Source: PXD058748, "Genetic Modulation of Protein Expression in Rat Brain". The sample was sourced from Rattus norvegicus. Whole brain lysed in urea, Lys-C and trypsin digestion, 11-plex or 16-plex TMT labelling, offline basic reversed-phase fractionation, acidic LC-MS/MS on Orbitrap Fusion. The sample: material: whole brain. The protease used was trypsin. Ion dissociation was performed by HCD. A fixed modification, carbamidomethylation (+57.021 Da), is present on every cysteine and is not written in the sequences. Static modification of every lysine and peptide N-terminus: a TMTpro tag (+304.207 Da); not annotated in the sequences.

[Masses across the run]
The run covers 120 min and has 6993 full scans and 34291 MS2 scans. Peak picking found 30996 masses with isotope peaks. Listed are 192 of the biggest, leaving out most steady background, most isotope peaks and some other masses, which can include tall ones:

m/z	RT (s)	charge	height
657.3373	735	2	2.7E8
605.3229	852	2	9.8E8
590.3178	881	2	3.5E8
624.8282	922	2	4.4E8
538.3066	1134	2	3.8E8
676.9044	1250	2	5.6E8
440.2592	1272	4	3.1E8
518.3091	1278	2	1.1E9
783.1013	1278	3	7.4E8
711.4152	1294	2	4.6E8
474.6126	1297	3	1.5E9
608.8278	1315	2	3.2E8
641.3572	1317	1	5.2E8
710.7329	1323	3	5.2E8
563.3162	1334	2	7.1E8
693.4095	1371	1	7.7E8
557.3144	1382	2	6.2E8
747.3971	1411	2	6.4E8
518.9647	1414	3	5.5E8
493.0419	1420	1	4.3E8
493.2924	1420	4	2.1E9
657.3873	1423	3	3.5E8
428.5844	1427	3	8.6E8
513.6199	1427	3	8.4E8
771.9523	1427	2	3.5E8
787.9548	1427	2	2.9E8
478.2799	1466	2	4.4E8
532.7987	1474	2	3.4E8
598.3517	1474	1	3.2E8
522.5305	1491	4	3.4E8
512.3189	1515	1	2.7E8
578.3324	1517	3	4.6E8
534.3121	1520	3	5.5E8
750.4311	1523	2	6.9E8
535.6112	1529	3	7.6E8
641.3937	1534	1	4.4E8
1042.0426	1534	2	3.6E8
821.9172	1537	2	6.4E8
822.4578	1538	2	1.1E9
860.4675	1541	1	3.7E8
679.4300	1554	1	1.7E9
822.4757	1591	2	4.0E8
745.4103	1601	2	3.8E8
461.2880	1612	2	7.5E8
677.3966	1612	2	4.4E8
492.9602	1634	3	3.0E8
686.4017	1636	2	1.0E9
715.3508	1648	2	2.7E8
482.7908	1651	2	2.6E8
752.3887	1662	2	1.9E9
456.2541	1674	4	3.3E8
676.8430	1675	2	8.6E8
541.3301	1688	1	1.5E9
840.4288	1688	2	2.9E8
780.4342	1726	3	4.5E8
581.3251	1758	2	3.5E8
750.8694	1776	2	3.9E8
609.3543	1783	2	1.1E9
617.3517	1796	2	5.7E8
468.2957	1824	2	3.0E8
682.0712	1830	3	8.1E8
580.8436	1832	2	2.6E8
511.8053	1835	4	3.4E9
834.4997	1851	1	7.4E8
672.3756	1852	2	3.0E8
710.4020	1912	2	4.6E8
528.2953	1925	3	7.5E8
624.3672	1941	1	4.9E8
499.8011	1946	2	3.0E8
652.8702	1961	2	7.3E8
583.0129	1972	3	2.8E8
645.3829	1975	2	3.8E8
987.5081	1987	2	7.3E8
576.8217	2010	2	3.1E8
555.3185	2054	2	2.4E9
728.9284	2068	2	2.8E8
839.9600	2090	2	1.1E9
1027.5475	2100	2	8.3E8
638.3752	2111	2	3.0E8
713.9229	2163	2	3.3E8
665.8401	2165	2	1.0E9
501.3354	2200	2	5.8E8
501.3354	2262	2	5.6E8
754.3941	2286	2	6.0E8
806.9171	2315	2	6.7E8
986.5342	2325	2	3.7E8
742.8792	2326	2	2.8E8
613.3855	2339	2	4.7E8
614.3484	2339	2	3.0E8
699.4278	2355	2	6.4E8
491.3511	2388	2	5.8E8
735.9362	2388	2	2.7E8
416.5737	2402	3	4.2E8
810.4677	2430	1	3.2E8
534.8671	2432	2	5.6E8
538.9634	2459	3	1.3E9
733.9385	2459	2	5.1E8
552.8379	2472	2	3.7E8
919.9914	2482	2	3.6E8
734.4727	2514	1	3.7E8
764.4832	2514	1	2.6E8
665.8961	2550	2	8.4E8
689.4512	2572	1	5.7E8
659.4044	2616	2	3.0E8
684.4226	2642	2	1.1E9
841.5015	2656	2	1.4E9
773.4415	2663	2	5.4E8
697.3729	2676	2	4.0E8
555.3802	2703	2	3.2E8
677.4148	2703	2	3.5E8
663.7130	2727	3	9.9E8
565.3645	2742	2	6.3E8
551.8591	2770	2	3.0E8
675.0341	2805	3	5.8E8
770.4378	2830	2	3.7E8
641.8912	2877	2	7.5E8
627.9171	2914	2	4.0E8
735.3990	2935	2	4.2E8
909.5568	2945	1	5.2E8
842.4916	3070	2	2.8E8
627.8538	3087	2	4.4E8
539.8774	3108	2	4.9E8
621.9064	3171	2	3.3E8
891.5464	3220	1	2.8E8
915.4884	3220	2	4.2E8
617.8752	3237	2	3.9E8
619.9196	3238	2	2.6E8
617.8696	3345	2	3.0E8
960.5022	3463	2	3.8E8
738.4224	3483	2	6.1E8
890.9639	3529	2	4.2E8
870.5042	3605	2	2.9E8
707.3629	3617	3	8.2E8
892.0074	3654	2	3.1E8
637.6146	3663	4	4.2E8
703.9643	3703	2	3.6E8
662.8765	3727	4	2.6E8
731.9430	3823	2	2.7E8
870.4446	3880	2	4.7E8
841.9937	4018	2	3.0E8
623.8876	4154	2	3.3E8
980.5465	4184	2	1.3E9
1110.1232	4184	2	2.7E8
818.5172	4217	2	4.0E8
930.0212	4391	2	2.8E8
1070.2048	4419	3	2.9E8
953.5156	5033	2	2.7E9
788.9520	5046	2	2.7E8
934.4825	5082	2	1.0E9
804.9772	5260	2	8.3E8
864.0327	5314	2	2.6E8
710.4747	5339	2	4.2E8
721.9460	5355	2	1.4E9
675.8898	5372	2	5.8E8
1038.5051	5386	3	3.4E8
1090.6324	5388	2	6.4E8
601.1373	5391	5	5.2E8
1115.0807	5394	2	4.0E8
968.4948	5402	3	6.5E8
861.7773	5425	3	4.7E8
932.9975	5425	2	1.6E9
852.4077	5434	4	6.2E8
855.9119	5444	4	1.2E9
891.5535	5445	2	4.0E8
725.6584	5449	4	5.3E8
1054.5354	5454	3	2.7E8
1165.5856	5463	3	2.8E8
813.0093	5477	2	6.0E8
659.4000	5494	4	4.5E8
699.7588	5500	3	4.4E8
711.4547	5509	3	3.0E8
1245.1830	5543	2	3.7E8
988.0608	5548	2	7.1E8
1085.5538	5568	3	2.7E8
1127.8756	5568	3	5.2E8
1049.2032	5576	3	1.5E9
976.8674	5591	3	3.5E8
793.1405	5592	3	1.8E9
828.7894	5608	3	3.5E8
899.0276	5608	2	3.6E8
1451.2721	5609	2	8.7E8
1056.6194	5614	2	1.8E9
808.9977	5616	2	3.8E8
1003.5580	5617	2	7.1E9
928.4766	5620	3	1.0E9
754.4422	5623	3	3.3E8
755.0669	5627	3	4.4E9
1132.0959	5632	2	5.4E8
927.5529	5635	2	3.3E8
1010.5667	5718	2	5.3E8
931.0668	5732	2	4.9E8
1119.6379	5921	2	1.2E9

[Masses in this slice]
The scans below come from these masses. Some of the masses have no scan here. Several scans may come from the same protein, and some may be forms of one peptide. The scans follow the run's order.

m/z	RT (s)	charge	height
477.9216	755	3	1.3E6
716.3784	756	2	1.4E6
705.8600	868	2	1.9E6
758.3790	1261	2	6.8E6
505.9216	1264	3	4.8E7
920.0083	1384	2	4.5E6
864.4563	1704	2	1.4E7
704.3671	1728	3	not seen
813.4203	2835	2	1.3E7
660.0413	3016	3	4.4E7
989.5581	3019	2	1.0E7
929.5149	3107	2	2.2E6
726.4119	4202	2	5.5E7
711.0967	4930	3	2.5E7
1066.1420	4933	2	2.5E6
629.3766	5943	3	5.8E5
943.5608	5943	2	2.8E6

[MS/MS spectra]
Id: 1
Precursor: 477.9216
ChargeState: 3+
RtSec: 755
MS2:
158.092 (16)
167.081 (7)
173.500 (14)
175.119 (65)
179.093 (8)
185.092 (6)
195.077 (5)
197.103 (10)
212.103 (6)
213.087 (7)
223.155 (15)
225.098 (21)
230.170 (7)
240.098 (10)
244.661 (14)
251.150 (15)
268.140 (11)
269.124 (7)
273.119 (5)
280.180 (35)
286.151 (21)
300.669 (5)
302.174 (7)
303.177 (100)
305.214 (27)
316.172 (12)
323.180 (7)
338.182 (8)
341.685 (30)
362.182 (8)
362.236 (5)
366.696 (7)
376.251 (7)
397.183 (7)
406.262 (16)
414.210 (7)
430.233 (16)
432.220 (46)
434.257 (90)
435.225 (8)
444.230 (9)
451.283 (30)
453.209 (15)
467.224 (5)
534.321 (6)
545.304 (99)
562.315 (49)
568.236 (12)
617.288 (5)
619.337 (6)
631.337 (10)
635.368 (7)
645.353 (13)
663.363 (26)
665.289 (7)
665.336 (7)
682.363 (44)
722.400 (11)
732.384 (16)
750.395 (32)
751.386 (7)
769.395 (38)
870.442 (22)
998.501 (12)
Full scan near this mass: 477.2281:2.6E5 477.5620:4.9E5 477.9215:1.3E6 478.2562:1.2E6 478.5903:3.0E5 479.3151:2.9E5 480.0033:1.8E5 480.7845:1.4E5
Ranking:
  EQTSHLEQR, probability 99%
Ion assignments: 158.092 -> y1-17, 175.119 -> y1, 197.103 -> internal SH-28, 223.155 -> internal HL-28, 225.098 -> internal SH, 251.150 -> internal HL, 286.151 -> y2-17, 303.177 -> y2, 305.214 -> whole tag, 338.182 -> internal SHL, 341.685 -> y5^2, 406.262 -> a1, 414.210 -> y3-18, 432.220 -> y3, 434.257 -> b1, 435.225 -> b5-18^2, 444.230 -> b5^2, 467.224 -> internal SHLE, 534.321 -> a2, 545.304 -> y4, 562.315 -> b2, 635.368 -> a3, 645.353 -> b3-18, 663.363 -> b3, 665.336 -> y5-17, 682.363 -> y5, 722.400 -> a4, 732.384 -> b4-18, 750.395 -> b4, 751.386 -> y6-18, 769.395 -> y6, 870.442 -> y7, 998.501 -> y8

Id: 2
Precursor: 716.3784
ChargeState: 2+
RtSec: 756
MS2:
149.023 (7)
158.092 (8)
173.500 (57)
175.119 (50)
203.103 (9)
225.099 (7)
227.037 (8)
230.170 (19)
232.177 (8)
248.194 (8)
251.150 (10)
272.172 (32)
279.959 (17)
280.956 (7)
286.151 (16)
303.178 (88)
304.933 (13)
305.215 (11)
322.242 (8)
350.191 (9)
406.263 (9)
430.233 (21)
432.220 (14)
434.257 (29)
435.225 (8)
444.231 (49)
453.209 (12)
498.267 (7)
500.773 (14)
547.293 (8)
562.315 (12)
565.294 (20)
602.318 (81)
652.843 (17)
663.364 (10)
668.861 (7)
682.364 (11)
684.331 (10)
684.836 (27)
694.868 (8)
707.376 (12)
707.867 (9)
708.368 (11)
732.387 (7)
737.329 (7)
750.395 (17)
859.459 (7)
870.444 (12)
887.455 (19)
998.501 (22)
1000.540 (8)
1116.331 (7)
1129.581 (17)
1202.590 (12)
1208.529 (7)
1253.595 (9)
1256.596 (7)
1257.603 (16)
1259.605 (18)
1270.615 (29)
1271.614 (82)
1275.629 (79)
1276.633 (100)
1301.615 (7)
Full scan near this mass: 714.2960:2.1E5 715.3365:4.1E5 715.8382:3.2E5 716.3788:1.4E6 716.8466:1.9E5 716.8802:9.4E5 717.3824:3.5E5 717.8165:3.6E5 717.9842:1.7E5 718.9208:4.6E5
The same neutral mass as scan 1, in a different charge state and at about the same time. The peaks in common include scan 1's b4, b5^2, y1, y2, y3, y5, y7 and y8.
Ranking:
  EQTSHLEQR, probability 99%
Ion assignments: 158.092 -> y1-17, 175.119 -> y1, 286.151 -> y2-17, 303.178 -> y2, 305.215 -> whole tag, 406.263 -> a1, 432.220 -> y3, 434.257 -> b1, 435.225 -> b5-18^2, 444.231 -> b5^2, 500.773 -> b6^2, 562.315 -> b2, 565.294 -> b7^2, 663.364 -> b3, 682.364 -> y5, 707.376 -> prec-18^2, 707.867 -> prec-17^2, 708.368 -> prec-17^2 M+1, 732.387 -> b4-18, 750.395 -> b4, 859.459 -> a5, 870.444 -> y7, 887.455 -> b5, 998.501 -> y8, 1000.540 -> b6, 1129.581 -> b7

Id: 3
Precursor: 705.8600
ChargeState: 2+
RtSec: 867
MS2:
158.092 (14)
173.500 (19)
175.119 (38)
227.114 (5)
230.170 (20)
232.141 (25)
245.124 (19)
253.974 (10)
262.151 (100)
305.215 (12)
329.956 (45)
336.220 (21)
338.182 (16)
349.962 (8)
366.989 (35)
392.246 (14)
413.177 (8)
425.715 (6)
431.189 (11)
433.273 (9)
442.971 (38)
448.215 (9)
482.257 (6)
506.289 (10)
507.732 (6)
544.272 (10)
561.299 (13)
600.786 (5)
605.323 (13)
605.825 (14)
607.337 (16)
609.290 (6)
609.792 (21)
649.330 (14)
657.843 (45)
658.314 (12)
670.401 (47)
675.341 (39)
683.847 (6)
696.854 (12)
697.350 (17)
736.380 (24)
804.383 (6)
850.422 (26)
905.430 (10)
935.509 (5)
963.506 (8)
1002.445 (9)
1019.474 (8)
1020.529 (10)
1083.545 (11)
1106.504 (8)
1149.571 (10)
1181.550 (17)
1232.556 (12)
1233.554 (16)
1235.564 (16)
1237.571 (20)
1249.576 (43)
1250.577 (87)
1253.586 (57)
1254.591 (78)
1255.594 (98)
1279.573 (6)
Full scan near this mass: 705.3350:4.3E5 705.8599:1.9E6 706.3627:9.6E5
Ranking:
  SNTENLGESR, probability 99%
Ion assignments: 158.092 -> y1-17, 175.119 -> y1, 245.124 -> y2-17, 262.151 -> y2, 305.215 -> whole tag, 392.246 -> b1, 431.189 -> y4-17, 448.215 -> y4, 506.289 -> b2, 544.272 -> y5-17, 561.299 -> y5, 607.337 -> b3, 658.314 -> y6-17, 675.341 -> y6, 696.854 -> prec-18^2, 697.350 -> prec-17^2, 736.380 -> b4, 804.383 -> y7, 850.422 -> b5, 905.430 -> y8, 935.509 -> a6, 963.506 -> b6, 1002.445 -> y9-17, 1019.474 -> y9, 1020.529 -> b7, 1149.571 -> b8

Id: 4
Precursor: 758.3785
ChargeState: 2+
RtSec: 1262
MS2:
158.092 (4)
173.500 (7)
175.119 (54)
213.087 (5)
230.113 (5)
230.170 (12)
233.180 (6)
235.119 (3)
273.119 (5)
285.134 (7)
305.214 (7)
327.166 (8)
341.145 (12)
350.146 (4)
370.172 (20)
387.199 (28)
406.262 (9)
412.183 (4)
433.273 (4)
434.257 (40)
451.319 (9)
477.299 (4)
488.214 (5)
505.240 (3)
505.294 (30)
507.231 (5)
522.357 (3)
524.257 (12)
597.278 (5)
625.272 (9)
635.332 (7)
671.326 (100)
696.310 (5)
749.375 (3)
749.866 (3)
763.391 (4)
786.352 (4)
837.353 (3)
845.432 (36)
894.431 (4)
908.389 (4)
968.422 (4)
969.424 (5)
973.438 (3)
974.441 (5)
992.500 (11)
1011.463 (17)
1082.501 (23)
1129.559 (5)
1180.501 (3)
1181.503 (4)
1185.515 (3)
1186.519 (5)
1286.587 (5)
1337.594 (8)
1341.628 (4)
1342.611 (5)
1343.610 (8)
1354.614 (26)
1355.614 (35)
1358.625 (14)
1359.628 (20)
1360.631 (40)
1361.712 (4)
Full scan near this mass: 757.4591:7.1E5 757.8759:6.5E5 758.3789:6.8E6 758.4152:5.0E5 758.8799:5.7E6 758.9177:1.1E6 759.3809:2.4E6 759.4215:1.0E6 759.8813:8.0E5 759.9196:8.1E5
Ranking:
  EAPQDFHPDR, probability 99%
Ion assignments: 158.092 -> y1-17, 175.119 -> y1, 213.087 -> internal PD, 235.119 -> internal HP, 273.119 -> y2-17, 285.134 -> internal FH, 305.214 -> whole tag, 341.145 -> internal PQD, 350.146 -> internal HPD, 370.172 -> y3-17, 387.199 -> y3, 406.262 -> a1, 412.183 -> internal APQD, 434.257 -> b1, 477.299 -> a2, 488.214 -> internal PQDF, 505.294 -> b2, 507.231 -> y4-17, 524.257 -> y4, 625.272 -> internal PQDFH, 671.326 -> y5, 749.375 -> prec-18^2, 749.866 -> prec-17^2, 786.352 -> y6, 845.432 -> b5, 992.500 -> b6, 1011.463 -> y8, 1082.501 -> y9, 1129.559 -> b7, 1341.628 -> b9

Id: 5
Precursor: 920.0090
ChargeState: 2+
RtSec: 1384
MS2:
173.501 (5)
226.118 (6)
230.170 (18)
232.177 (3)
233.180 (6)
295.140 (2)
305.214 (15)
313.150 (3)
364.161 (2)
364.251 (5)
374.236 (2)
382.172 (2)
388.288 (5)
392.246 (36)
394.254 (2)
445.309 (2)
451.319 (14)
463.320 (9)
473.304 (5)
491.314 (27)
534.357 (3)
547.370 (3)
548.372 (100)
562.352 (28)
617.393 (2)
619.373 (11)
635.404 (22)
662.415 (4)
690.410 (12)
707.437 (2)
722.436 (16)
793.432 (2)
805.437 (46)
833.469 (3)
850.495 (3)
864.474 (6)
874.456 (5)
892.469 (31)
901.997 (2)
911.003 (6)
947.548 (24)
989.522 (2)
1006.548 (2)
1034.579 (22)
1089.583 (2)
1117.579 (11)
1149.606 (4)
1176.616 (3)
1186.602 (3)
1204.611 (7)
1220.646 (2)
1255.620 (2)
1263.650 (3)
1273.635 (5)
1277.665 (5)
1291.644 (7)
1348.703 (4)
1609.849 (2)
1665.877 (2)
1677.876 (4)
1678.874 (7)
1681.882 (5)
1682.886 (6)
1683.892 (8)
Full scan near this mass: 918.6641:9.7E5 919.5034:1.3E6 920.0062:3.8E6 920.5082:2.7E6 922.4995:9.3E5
Ranking:
  SVAGADSPQSSPK, probability 99%
Ion assignments: 226.118 -> internal PQ, 295.140 -> internal SPQ-18, 305.214 -> whole tag, 313.150 -> internal SPQ, 364.251 -> a1, 392.246 -> b1, 451.319 -> y1, 463.320 -> a2, 473.304 -> b2-18, 491.314 -> b2, 534.357 -> a3, 548.372 -> y2, 562.352 -> b3, 617.393 -> y3-18, 619.373 -> b4, 635.404 -> y3, 662.415 -> a5, 690.410 -> b5, 722.436 -> y4, 805.437 -> b6, 833.469 -> y5-17, 850.495 -> y5, 864.474 -> a7, 874.456 -> b7-18, 892.469 -> b7, 911.003 -> prec-18^2, 947.548 -> y6, 989.522 -> b8, 1034.579 -> y7, 1089.583 -> a9, 1117.579 -> b9, 1149.606 -> y8, 1176.616 -> a10, 1186.602 -> b10-18, 1204.611 -> b10, 1220.646 -> y9, 1263.650 -> a11, 1273.635 -> b11-18, 1277.665 -> y10, 1291.644 -> b11, 1348.703 -> y11

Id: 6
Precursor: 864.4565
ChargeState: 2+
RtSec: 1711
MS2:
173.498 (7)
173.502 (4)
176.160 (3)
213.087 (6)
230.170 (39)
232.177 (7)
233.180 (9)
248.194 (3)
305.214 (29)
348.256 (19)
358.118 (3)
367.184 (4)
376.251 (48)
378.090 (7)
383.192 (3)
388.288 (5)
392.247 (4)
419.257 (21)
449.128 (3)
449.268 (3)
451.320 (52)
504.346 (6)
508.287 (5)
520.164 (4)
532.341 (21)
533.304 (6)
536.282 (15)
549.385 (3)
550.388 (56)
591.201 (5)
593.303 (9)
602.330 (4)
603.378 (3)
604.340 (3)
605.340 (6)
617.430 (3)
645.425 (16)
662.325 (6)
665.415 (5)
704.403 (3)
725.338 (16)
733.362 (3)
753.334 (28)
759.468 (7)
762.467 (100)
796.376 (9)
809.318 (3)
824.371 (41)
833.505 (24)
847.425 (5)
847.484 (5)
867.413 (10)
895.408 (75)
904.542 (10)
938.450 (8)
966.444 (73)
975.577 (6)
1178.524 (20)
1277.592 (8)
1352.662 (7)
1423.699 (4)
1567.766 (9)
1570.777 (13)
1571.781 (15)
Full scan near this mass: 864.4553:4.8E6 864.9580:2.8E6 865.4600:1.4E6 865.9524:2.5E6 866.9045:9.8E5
Ranking:
  ACGCAAAPDVK, probability 99%
Ion assignments: 213.087 -> internal PD, 305.214 -> whole tag, 348.256 -> a1, 376.251 -> b1, 378.090 -> internal CGC, 383.192 -> internal APDV, 449.128 -> internal CGCA, 451.320 -> y1, 508.287 -> a2, 536.282 -> b2, 550.388 -> y2, 593.303 -> b3, 665.415 -> y3, 725.338 -> a4, 753.334 -> b4, 762.467 -> y4, 796.376 -> a5, 824.371 -> b5, 833.505 -> y5, 867.413 -> a6, 895.408 -> b6, 904.542 -> y6, 938.450 -> a7, 966.444 -> b7, 975.577 -> y7, 1178.524 -> b9, 1277.592 -> b10, 1352.662 -> y10

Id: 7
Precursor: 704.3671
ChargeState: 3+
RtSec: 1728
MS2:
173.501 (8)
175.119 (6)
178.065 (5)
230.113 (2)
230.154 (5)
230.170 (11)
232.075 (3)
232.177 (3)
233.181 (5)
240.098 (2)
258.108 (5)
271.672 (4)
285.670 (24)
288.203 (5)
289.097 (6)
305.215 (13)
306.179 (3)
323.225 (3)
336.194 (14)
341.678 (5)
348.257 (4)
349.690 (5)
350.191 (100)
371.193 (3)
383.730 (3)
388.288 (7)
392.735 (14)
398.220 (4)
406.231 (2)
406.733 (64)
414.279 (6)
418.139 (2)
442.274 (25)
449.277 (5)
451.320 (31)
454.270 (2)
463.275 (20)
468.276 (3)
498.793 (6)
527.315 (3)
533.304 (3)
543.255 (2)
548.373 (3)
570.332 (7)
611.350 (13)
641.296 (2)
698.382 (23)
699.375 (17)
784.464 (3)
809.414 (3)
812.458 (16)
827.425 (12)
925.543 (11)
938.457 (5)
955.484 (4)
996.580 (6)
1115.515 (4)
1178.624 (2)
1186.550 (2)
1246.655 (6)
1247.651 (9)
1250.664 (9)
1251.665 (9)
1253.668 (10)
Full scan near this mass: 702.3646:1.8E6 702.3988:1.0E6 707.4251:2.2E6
Ranking:
  HQELLACQESCK, probability 99%
Ion assignments: 230.113 -> internal QE-28, 232.075 -> internal AC, 240.098 -> internal QE-18, 258.108 -> internal QE, 285.670 -> b2^2, 289.097 -> internal CQ, 305.215 -> whole tag, 306.179 -> y2^2, 341.678 -> b3-17^2, 350.191 -> b3^2, 371.193 -> internal QEL, 398.220 -> b4-17^2, 406.733 -> b4^2, 414.279 -> a1, 418.139 -> internal CQE, 442.274 -> b1, 451.320 -> y1, 454.270 -> b5-18^2, 463.275 -> b5^2, 498.793 -> b6^2, 570.332 -> b2, 611.350 -> y2, 698.382 -> y3, 699.375 -> b3, 784.464 -> a4, 809.414 -> y4-18, 812.458 -> b4, 827.425 -> y4, 925.543 -> b5, 938.457 -> y5-17, 955.484 -> y5, 996.580 -> b6, 1115.515 -> y6, 1186.550 -> y7

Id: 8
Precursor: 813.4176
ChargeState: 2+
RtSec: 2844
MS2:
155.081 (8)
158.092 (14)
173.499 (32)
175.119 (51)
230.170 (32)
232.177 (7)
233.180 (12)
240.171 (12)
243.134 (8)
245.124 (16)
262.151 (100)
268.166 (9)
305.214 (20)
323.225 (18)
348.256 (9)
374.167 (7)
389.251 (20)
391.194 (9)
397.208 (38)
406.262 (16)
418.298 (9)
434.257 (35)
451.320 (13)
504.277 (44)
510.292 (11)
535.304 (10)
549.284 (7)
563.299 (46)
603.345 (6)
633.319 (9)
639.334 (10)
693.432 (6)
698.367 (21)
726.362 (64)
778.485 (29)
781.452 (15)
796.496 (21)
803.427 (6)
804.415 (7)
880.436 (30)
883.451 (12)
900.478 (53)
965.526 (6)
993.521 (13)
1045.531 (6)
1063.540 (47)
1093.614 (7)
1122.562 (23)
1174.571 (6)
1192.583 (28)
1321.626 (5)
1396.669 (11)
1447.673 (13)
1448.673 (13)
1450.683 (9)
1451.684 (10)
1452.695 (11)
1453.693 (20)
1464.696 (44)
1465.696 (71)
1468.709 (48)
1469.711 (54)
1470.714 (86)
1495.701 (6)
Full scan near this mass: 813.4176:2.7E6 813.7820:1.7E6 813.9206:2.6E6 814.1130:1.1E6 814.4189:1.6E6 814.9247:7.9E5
Ranking:
  EEYPGIEIESR, probability 99%
Ion assignments: 155.081 -> internal PG, 158.092 -> y1-17, 175.119 -> y1, 243.134 -> internal IE, 245.124 -> y2-17, 262.151 -> y2, 268.166 -> internal PGI, 305.214 -> whole tag, 374.167 -> y3-17, 391.194 -> y3, 397.208 -> internal PGIE, 406.262 -> a1, 434.257 -> b1, 504.277 -> y4, 510.292 -> internal PGIEI, 535.304 -> a2, 563.299 -> b2, 633.319 -> y5, 639.334 -> internal PGIEIE, 698.367 -> a3, 726.362 -> b3, 803.427 -> y7, 804.415 -> prec-18^2, 880.436 -> b5, 883.451 -> y8-17, 900.478 -> y8, 965.526 -> a6, 993.521 -> b6, 1045.531 -> y9-18, 1063.540 -> y9, 1122.562 -> b7, 1174.571 -> y10-18, 1192.583 -> y10

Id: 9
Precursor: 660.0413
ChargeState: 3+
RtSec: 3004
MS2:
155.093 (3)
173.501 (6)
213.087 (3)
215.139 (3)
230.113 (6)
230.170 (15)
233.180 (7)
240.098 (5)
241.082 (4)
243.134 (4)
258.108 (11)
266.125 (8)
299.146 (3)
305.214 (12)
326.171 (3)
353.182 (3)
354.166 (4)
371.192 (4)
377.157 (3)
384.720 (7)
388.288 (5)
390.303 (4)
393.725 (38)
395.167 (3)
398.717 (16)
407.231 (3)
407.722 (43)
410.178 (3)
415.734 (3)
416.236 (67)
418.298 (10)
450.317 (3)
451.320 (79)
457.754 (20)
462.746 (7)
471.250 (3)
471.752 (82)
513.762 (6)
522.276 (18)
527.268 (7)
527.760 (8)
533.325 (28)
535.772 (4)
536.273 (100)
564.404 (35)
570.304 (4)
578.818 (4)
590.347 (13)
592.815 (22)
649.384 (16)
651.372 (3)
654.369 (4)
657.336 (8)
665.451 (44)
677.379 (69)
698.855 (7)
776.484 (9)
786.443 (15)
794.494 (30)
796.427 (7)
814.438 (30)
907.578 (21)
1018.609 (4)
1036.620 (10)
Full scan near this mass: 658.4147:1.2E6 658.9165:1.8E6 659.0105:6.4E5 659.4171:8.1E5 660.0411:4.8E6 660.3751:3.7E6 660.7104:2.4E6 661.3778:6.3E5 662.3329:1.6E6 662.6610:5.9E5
Ranking:
  LDGSHQELETLK, probability 99%
Ion assignments: 215.139 -> internal TL, 230.113 -> internal QE-28, 240.098 -> internal QE-18, 243.134 -> internal EL, 258.108 -> internal QE, 266.125 -> internal HQ, 305.214 -> whole tag, 353.182 -> internal QEL-18, 371.192 -> internal QEL, 377.157 -> internal HQE-18, 390.303 -> a1, 395.167 -> internal HQE, 398.717 -> b5-18^2, 407.722 -> b5^2, 410.178 -> internal GSHQ, 418.298 -> b1, 451.320 -> y1, 462.746 -> b6-18^2, 471.752 -> b6^2, 527.268 -> b7-18^2, 527.760 -> b7-17^2, 533.325 -> b2, 536.273 -> b7^2, 564.404 -> y2, 590.347 -> b3, 592.815 -> b8^2, 649.384 -> a4, 651.372 -> y8^2, 654.369 -> prec-17^3, 657.336 -> b9^2, 665.451 -> y3, 677.379 -> b4, 698.855 -> b10-18^2, 776.484 -> y4-18, 786.443 -> a5, 794.494 -> y4, 796.427 -> b5-18, 814.438 -> b5, 907.578 -> y5, 1018.609 -> y6-18, 1036.620 -> y6

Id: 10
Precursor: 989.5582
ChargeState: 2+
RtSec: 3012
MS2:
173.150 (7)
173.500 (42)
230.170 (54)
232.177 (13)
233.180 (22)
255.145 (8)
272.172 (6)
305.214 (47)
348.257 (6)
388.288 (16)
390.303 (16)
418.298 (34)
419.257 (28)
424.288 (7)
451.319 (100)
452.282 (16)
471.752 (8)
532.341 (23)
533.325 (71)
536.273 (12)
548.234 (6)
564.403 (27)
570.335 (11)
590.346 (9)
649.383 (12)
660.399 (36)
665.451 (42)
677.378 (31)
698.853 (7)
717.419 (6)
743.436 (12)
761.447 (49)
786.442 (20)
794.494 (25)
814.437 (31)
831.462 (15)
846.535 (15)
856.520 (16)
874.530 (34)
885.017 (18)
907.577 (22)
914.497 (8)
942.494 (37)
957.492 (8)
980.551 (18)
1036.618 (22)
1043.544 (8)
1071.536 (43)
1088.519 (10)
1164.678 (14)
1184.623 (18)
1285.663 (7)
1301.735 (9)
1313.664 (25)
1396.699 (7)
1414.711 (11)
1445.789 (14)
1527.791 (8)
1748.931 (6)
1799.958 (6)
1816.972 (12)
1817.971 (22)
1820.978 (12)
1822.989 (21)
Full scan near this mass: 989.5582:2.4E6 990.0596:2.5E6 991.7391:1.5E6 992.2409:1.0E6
The same neutral mass as scan 9, at another charge and at about the same time. Recurring here: scan 9's b6^2, b7^2, y1, y2, y3, y4, y5 and y6.
Ranking:
  LDGSHQELETLK, probability 99%
Ion assignments: 305.214 -> whole tag, 390.303 -> a1, 418.298 -> b1, 451.319 -> y1, 471.752 -> b6^2, 533.325 -> b2, 536.273 -> b7^2, 564.403 -> y2, 590.346 -> b3, 649.383 -> a4, 665.451 -> y3, 677.378 -> b4, 698.853 -> b10-18^2, 786.442 -> a5, 794.494 -> y4, 814.437 -> b5, 907.577 -> y5, 914.497 -> a6, 942.494 -> b6, 980.551 -> prec-18^2, 1036.618 -> y6, 1043.544 -> a7, 1071.536 -> b7, 1164.678 -> y7, 1184.623 -> b8, 1285.663 -> a9, 1301.735 -> y8, 1313.664 -> b9, 1396.699 -> b10-18, 1414.711 -> b10, 1445.789 -> y10, 1527.791 -> b11

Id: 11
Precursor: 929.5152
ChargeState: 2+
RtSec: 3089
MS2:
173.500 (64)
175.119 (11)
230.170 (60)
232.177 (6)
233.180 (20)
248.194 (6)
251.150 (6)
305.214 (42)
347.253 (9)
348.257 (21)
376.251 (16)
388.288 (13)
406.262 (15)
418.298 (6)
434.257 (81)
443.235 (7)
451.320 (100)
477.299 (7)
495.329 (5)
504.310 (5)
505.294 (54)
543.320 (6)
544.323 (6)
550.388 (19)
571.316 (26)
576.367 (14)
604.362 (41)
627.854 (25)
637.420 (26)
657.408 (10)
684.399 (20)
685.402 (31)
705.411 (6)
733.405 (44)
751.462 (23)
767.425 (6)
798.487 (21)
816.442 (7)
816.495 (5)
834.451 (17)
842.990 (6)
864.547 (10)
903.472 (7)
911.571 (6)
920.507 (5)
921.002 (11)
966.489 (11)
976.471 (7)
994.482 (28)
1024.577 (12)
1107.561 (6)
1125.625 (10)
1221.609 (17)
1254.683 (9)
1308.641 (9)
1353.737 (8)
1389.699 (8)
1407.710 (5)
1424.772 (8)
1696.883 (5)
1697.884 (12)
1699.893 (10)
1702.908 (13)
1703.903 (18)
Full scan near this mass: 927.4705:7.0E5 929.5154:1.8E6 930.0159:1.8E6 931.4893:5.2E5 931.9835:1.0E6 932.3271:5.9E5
Ranking:
  EAVETCINSVK, probability 99%
Ion assignments: 305.214 -> whole tag, 406.262 -> a1, 434.257 -> b1, 451.320 -> y1, 477.299 -> a2, 505.294 -> b2, 550.388 -> y2, 576.367 -> a3, 604.362 -> b3, 637.420 -> y3, 705.411 -> a4, 733.405 -> b4, 751.462 -> y4, 816.442 -> b5-18, 834.451 -> b5, 864.547 -> y5, 920.507 -> prec-18^2, 921.002 -> prec-17^2, 966.489 -> a6, 976.471 -> b6-18, 994.482 -> b6, 1024.577 -> y6, 1107.561 -> b7, 1125.625 -> y7, 1221.609 -> b8, 1308.641 -> b9, 1353.737 -> y9, 1389.699 -> b10-18, 1407.710 -> b10, 1424.772 -> y10

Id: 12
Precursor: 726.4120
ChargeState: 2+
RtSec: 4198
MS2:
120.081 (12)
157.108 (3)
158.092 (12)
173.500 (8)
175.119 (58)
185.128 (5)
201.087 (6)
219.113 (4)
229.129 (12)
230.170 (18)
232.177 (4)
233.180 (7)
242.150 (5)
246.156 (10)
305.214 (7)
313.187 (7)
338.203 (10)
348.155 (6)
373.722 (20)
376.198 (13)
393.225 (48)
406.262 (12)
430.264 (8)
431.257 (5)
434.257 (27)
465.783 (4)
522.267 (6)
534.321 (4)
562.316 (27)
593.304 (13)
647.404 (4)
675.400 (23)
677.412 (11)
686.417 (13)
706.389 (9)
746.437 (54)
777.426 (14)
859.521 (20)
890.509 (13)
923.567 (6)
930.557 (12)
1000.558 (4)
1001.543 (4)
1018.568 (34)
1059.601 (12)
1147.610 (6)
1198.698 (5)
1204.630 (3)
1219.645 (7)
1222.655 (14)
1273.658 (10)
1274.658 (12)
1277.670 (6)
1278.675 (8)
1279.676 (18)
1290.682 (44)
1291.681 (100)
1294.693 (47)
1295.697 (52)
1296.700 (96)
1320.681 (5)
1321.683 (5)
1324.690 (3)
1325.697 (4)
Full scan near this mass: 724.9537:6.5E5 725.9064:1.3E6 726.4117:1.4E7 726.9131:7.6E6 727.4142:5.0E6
Ranking:
  EQLAIAEFAR, probability 99%
Ion assignments: 120.081 -> imm(F), 157.108 -> y1-18, 158.092 -> y1-17, 175.119 -> y1, 185.128 -> internal LA, 201.087 -> internal AE, 219.113 -> internal FA, 229.129 -> y2-17, 242.150 -> internal QL, 246.156 -> y2, 305.214 -> whole tag, 313.187 -> internal QLA, 348.155 -> internal AEF, 376.198 -> y3-17, 393.225 -> y3, 406.262 -> a1, 434.257 -> b1, 522.267 -> y4, 534.321 -> a2, 562.316 -> b2, 593.304 -> y5, 647.404 -> a3, 675.400 -> b3, 706.389 -> y6, 746.437 -> b4, 777.426 -> y7, 859.521 -> b5, 890.509 -> y8, 930.557 -> b6, 1000.558 -> y9-18, 1001.543 -> y9-17, 1018.568 -> y9, 1059.601 -> b7

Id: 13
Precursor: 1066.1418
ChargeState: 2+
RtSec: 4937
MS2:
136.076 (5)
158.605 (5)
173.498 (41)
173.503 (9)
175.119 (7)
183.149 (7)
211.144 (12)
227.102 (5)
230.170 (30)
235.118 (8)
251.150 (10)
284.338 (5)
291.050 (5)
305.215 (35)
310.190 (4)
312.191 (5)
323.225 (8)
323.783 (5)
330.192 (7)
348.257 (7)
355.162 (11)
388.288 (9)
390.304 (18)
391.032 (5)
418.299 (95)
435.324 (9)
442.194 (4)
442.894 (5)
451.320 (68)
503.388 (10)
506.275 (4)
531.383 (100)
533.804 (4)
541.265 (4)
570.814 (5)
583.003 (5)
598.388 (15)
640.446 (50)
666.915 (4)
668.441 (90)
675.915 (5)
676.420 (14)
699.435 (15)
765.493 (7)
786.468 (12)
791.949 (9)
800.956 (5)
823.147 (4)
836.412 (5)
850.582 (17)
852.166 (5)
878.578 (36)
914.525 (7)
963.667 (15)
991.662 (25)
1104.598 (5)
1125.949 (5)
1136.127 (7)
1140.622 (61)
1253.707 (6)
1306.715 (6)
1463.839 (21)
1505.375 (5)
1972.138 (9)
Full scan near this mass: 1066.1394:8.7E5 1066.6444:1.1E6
Ranking:
  LLHPIIPEQSTFK, probability 99%
Ion assignments: 183.149 -> internal PI-28, 211.144 -> internal PI, 227.102 -> internal PE, 235.118 -> internal HP, 251.150 -> internal LH, 305.215 -> whole tag, 355.162 -> internal PEQ, 390.304 -> a1, 418.299 -> b1, 442.194 -> internal PEQS, 451.320 -> y1, 503.388 -> a2, 531.383 -> b2, 570.814 -> y7^2, 598.388 -> y2, 640.446 -> a3, 668.441 -> b3, 699.435 -> y3, 765.493 -> b4, 786.468 -> y4, 791.949 -> y11-18^2, 800.956 -> y11^2, 850.582 -> a5, 878.578 -> b5, 914.525 -> y5, 963.667 -> a6, 991.662 -> b6, 1140.622 -> y7, 1253.707 -> y8, 1463.839 -> y10

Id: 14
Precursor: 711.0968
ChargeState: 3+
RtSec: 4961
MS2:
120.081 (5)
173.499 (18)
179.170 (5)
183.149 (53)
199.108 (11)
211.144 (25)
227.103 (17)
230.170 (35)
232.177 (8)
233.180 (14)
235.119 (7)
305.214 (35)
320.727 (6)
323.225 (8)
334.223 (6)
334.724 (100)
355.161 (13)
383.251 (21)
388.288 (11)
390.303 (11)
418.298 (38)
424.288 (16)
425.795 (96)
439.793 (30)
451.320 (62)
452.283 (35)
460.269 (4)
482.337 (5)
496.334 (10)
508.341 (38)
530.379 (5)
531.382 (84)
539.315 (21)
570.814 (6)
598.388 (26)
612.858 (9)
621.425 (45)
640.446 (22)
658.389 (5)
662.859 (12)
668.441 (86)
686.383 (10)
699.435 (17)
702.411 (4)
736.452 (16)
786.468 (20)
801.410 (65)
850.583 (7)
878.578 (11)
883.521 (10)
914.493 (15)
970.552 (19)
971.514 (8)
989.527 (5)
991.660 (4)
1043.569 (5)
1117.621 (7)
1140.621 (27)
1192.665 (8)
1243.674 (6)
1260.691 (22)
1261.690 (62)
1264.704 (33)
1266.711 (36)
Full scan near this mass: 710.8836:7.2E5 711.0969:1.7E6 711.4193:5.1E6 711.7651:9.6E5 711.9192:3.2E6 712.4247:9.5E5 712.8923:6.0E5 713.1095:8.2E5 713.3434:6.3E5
The same neutral mass as scan 13, at another charge and at about the same time. Shared peaks include that scan's b5, b6, y1, y2, y3, y4, y7 and y7^2.
Ranking:
  LLHPIIPEQSTFK, probability 99%
Ion assignments: 120.081 -> imm(F), 305.214 -> whole tag, 334.724 -> b3^2, 355.161 -> internal PEQ, 383.251 -> b4^2, 390.303 -> a1, 418.298 -> b1, 439.793 -> b5^2, 451.320 -> y1, 496.334 -> b6^2, 531.382 -> b2, 570.814 -> y7^2, 598.388 -> y2, 640.446 -> a3, 668.441 -> b3, 699.435 -> y3, 786.468 -> y4, 850.583 -> a5, 878.578 -> b5, 991.660 -> b6, 1043.569 -> y6, 1140.621 -> y7

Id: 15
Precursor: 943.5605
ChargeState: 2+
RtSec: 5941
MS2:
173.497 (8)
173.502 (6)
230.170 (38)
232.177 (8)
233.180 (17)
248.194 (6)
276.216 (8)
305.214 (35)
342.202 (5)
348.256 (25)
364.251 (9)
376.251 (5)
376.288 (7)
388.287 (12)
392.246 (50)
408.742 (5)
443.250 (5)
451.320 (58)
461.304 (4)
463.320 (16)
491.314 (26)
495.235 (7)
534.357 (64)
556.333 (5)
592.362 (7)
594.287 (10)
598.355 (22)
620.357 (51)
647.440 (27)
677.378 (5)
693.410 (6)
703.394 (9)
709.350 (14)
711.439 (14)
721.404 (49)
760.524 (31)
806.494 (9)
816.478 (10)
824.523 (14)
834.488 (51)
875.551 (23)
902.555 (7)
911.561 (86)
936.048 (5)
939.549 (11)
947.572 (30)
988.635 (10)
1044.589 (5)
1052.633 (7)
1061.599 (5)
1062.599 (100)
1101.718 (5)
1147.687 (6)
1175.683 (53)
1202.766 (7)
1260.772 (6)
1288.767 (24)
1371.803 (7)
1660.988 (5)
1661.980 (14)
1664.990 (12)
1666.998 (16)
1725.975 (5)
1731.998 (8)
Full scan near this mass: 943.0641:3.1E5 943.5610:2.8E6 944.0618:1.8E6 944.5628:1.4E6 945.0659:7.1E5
Ranking:
  SVETLLDLIM[Oxidation]K, probability 99%
Ion assignments: 305.214 -> whole tag, 342.202 -> internal LLD, 364.251 -> a1, 392.246 -> b1, 443.250 -> internal VETL, 451.320 -> y1, 463.320 -> a2, 491.314 -> b2, 534.357 -> y2-64, 592.362 -> a3, 598.355 -> y2, 620.357 -> b3, 647.440 -> y3-64, 693.410 -> a4, 703.394 -> b4-18, 711.439 -> y3, 721.404 -> b4, 760.524 -> y4-64, 806.494 -> a5, 816.478 -> b5-18, 824.523 -> y4, 834.488 -> b5, 875.551 -> y5-64, 911.561 -> prec-64^2, 939.549 -> y5, 947.572 -> b6, 988.635 -> y6-64, 1044.589 -> b7-18, 1052.633 -> y6, 1062.599 -> b7, 1101.718 -> y7-64, 1147.687 -> a8, 1175.683 -> b8, 1202.766 -> y8-64, 1260.772 -> a9, 1288.767 -> b9, 1371.803 -> b10-64

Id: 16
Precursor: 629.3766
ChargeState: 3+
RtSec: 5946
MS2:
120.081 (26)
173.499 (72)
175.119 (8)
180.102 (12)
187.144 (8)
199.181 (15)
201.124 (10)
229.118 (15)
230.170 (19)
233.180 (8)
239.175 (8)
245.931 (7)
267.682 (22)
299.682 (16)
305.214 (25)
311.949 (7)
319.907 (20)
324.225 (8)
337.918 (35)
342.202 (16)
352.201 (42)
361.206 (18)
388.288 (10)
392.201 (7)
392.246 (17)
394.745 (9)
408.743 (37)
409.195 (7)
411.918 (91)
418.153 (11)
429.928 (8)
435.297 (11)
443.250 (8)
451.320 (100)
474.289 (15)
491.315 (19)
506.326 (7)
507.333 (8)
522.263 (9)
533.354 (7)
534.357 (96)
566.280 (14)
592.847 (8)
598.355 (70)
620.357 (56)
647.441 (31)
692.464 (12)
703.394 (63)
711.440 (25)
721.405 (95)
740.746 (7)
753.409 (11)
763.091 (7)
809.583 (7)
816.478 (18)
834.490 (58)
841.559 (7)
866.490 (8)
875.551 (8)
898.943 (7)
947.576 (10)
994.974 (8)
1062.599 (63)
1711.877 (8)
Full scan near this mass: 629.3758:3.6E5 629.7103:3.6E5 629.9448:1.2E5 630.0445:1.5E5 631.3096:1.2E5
The same neutral mass as scan 15, at another charge and at about the same time. Shared peaks include scan 15's b3, b4, b5, b6, b7, y1, y2 and y3.
Ranking:
  SVETLLDLIM[Oxidation]K, probability 99%
Ion assignments: 201.124 -> internal VE-28, 229.118 -> internal VE, 267.682 -> y2-64^2, 299.682 -> y2^2, 305.214 -> whole tag, 342.202 -> internal LLD, 392.246 -> b1, 443.250 -> internal VETL, 451.320 -> y1, 491.315 -> b2, 534.357 -> y2-64, 598.355 -> y2, 620.357 -> b3, 647.441 -> y3-64, 703.394 -> b4-18, 711.440 -> y3, 721.405 -> b4, 816.478 -> b5-18, 834.490 -> b5, 875.551 -> y5-64, 947.576 -> b6, 1062.599 -> b7

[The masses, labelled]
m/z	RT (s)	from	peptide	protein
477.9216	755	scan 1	EQTSHLEQR	Syne1
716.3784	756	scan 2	EQTSHLEQR	Syne1
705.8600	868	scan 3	SNTENLGESR	Syne1
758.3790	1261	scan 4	EAPQDFHPDR	Flna
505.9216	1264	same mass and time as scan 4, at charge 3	EAPQDFHPDR	Flna
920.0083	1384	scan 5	SVAGADSPQSSPK	Iars2
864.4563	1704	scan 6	ACGCAAAPDVK	Tnc
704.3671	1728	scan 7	HQELLACQESCK	Syne1
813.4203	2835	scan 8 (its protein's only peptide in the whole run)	EEYPGIEIESR	Mien1 (rests on one peptide)
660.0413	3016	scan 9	LDGSHQELETLK	Zwint
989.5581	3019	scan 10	LDGSHQELETLK	Zwint
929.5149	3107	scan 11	EAVETCINSVK	Syne1
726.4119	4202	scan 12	EQLAIAEFAR	Tcp1
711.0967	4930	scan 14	LLHPIIPEQSTFK	Sugt1
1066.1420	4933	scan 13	LLHPIIPEQSTFK	Sugt1
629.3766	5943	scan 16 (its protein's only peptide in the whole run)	SVETLLDLIM[Oxidation]K	Rab27b (rests on one peptide)
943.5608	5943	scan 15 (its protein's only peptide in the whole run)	SVETLLDLIM[Oxidation]K	Rab27b (rests on one peptide)

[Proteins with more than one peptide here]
- Scans 1, 2, 3, 7 and 11: 4 peptides of Spectrin repeat containing nuclear envelope protein 1 (Syne1, A0ABK0LEP2). These scans cover residues 845-856, 2526-2535, 4304-4312 and 5314-5324 of its 8820 residues.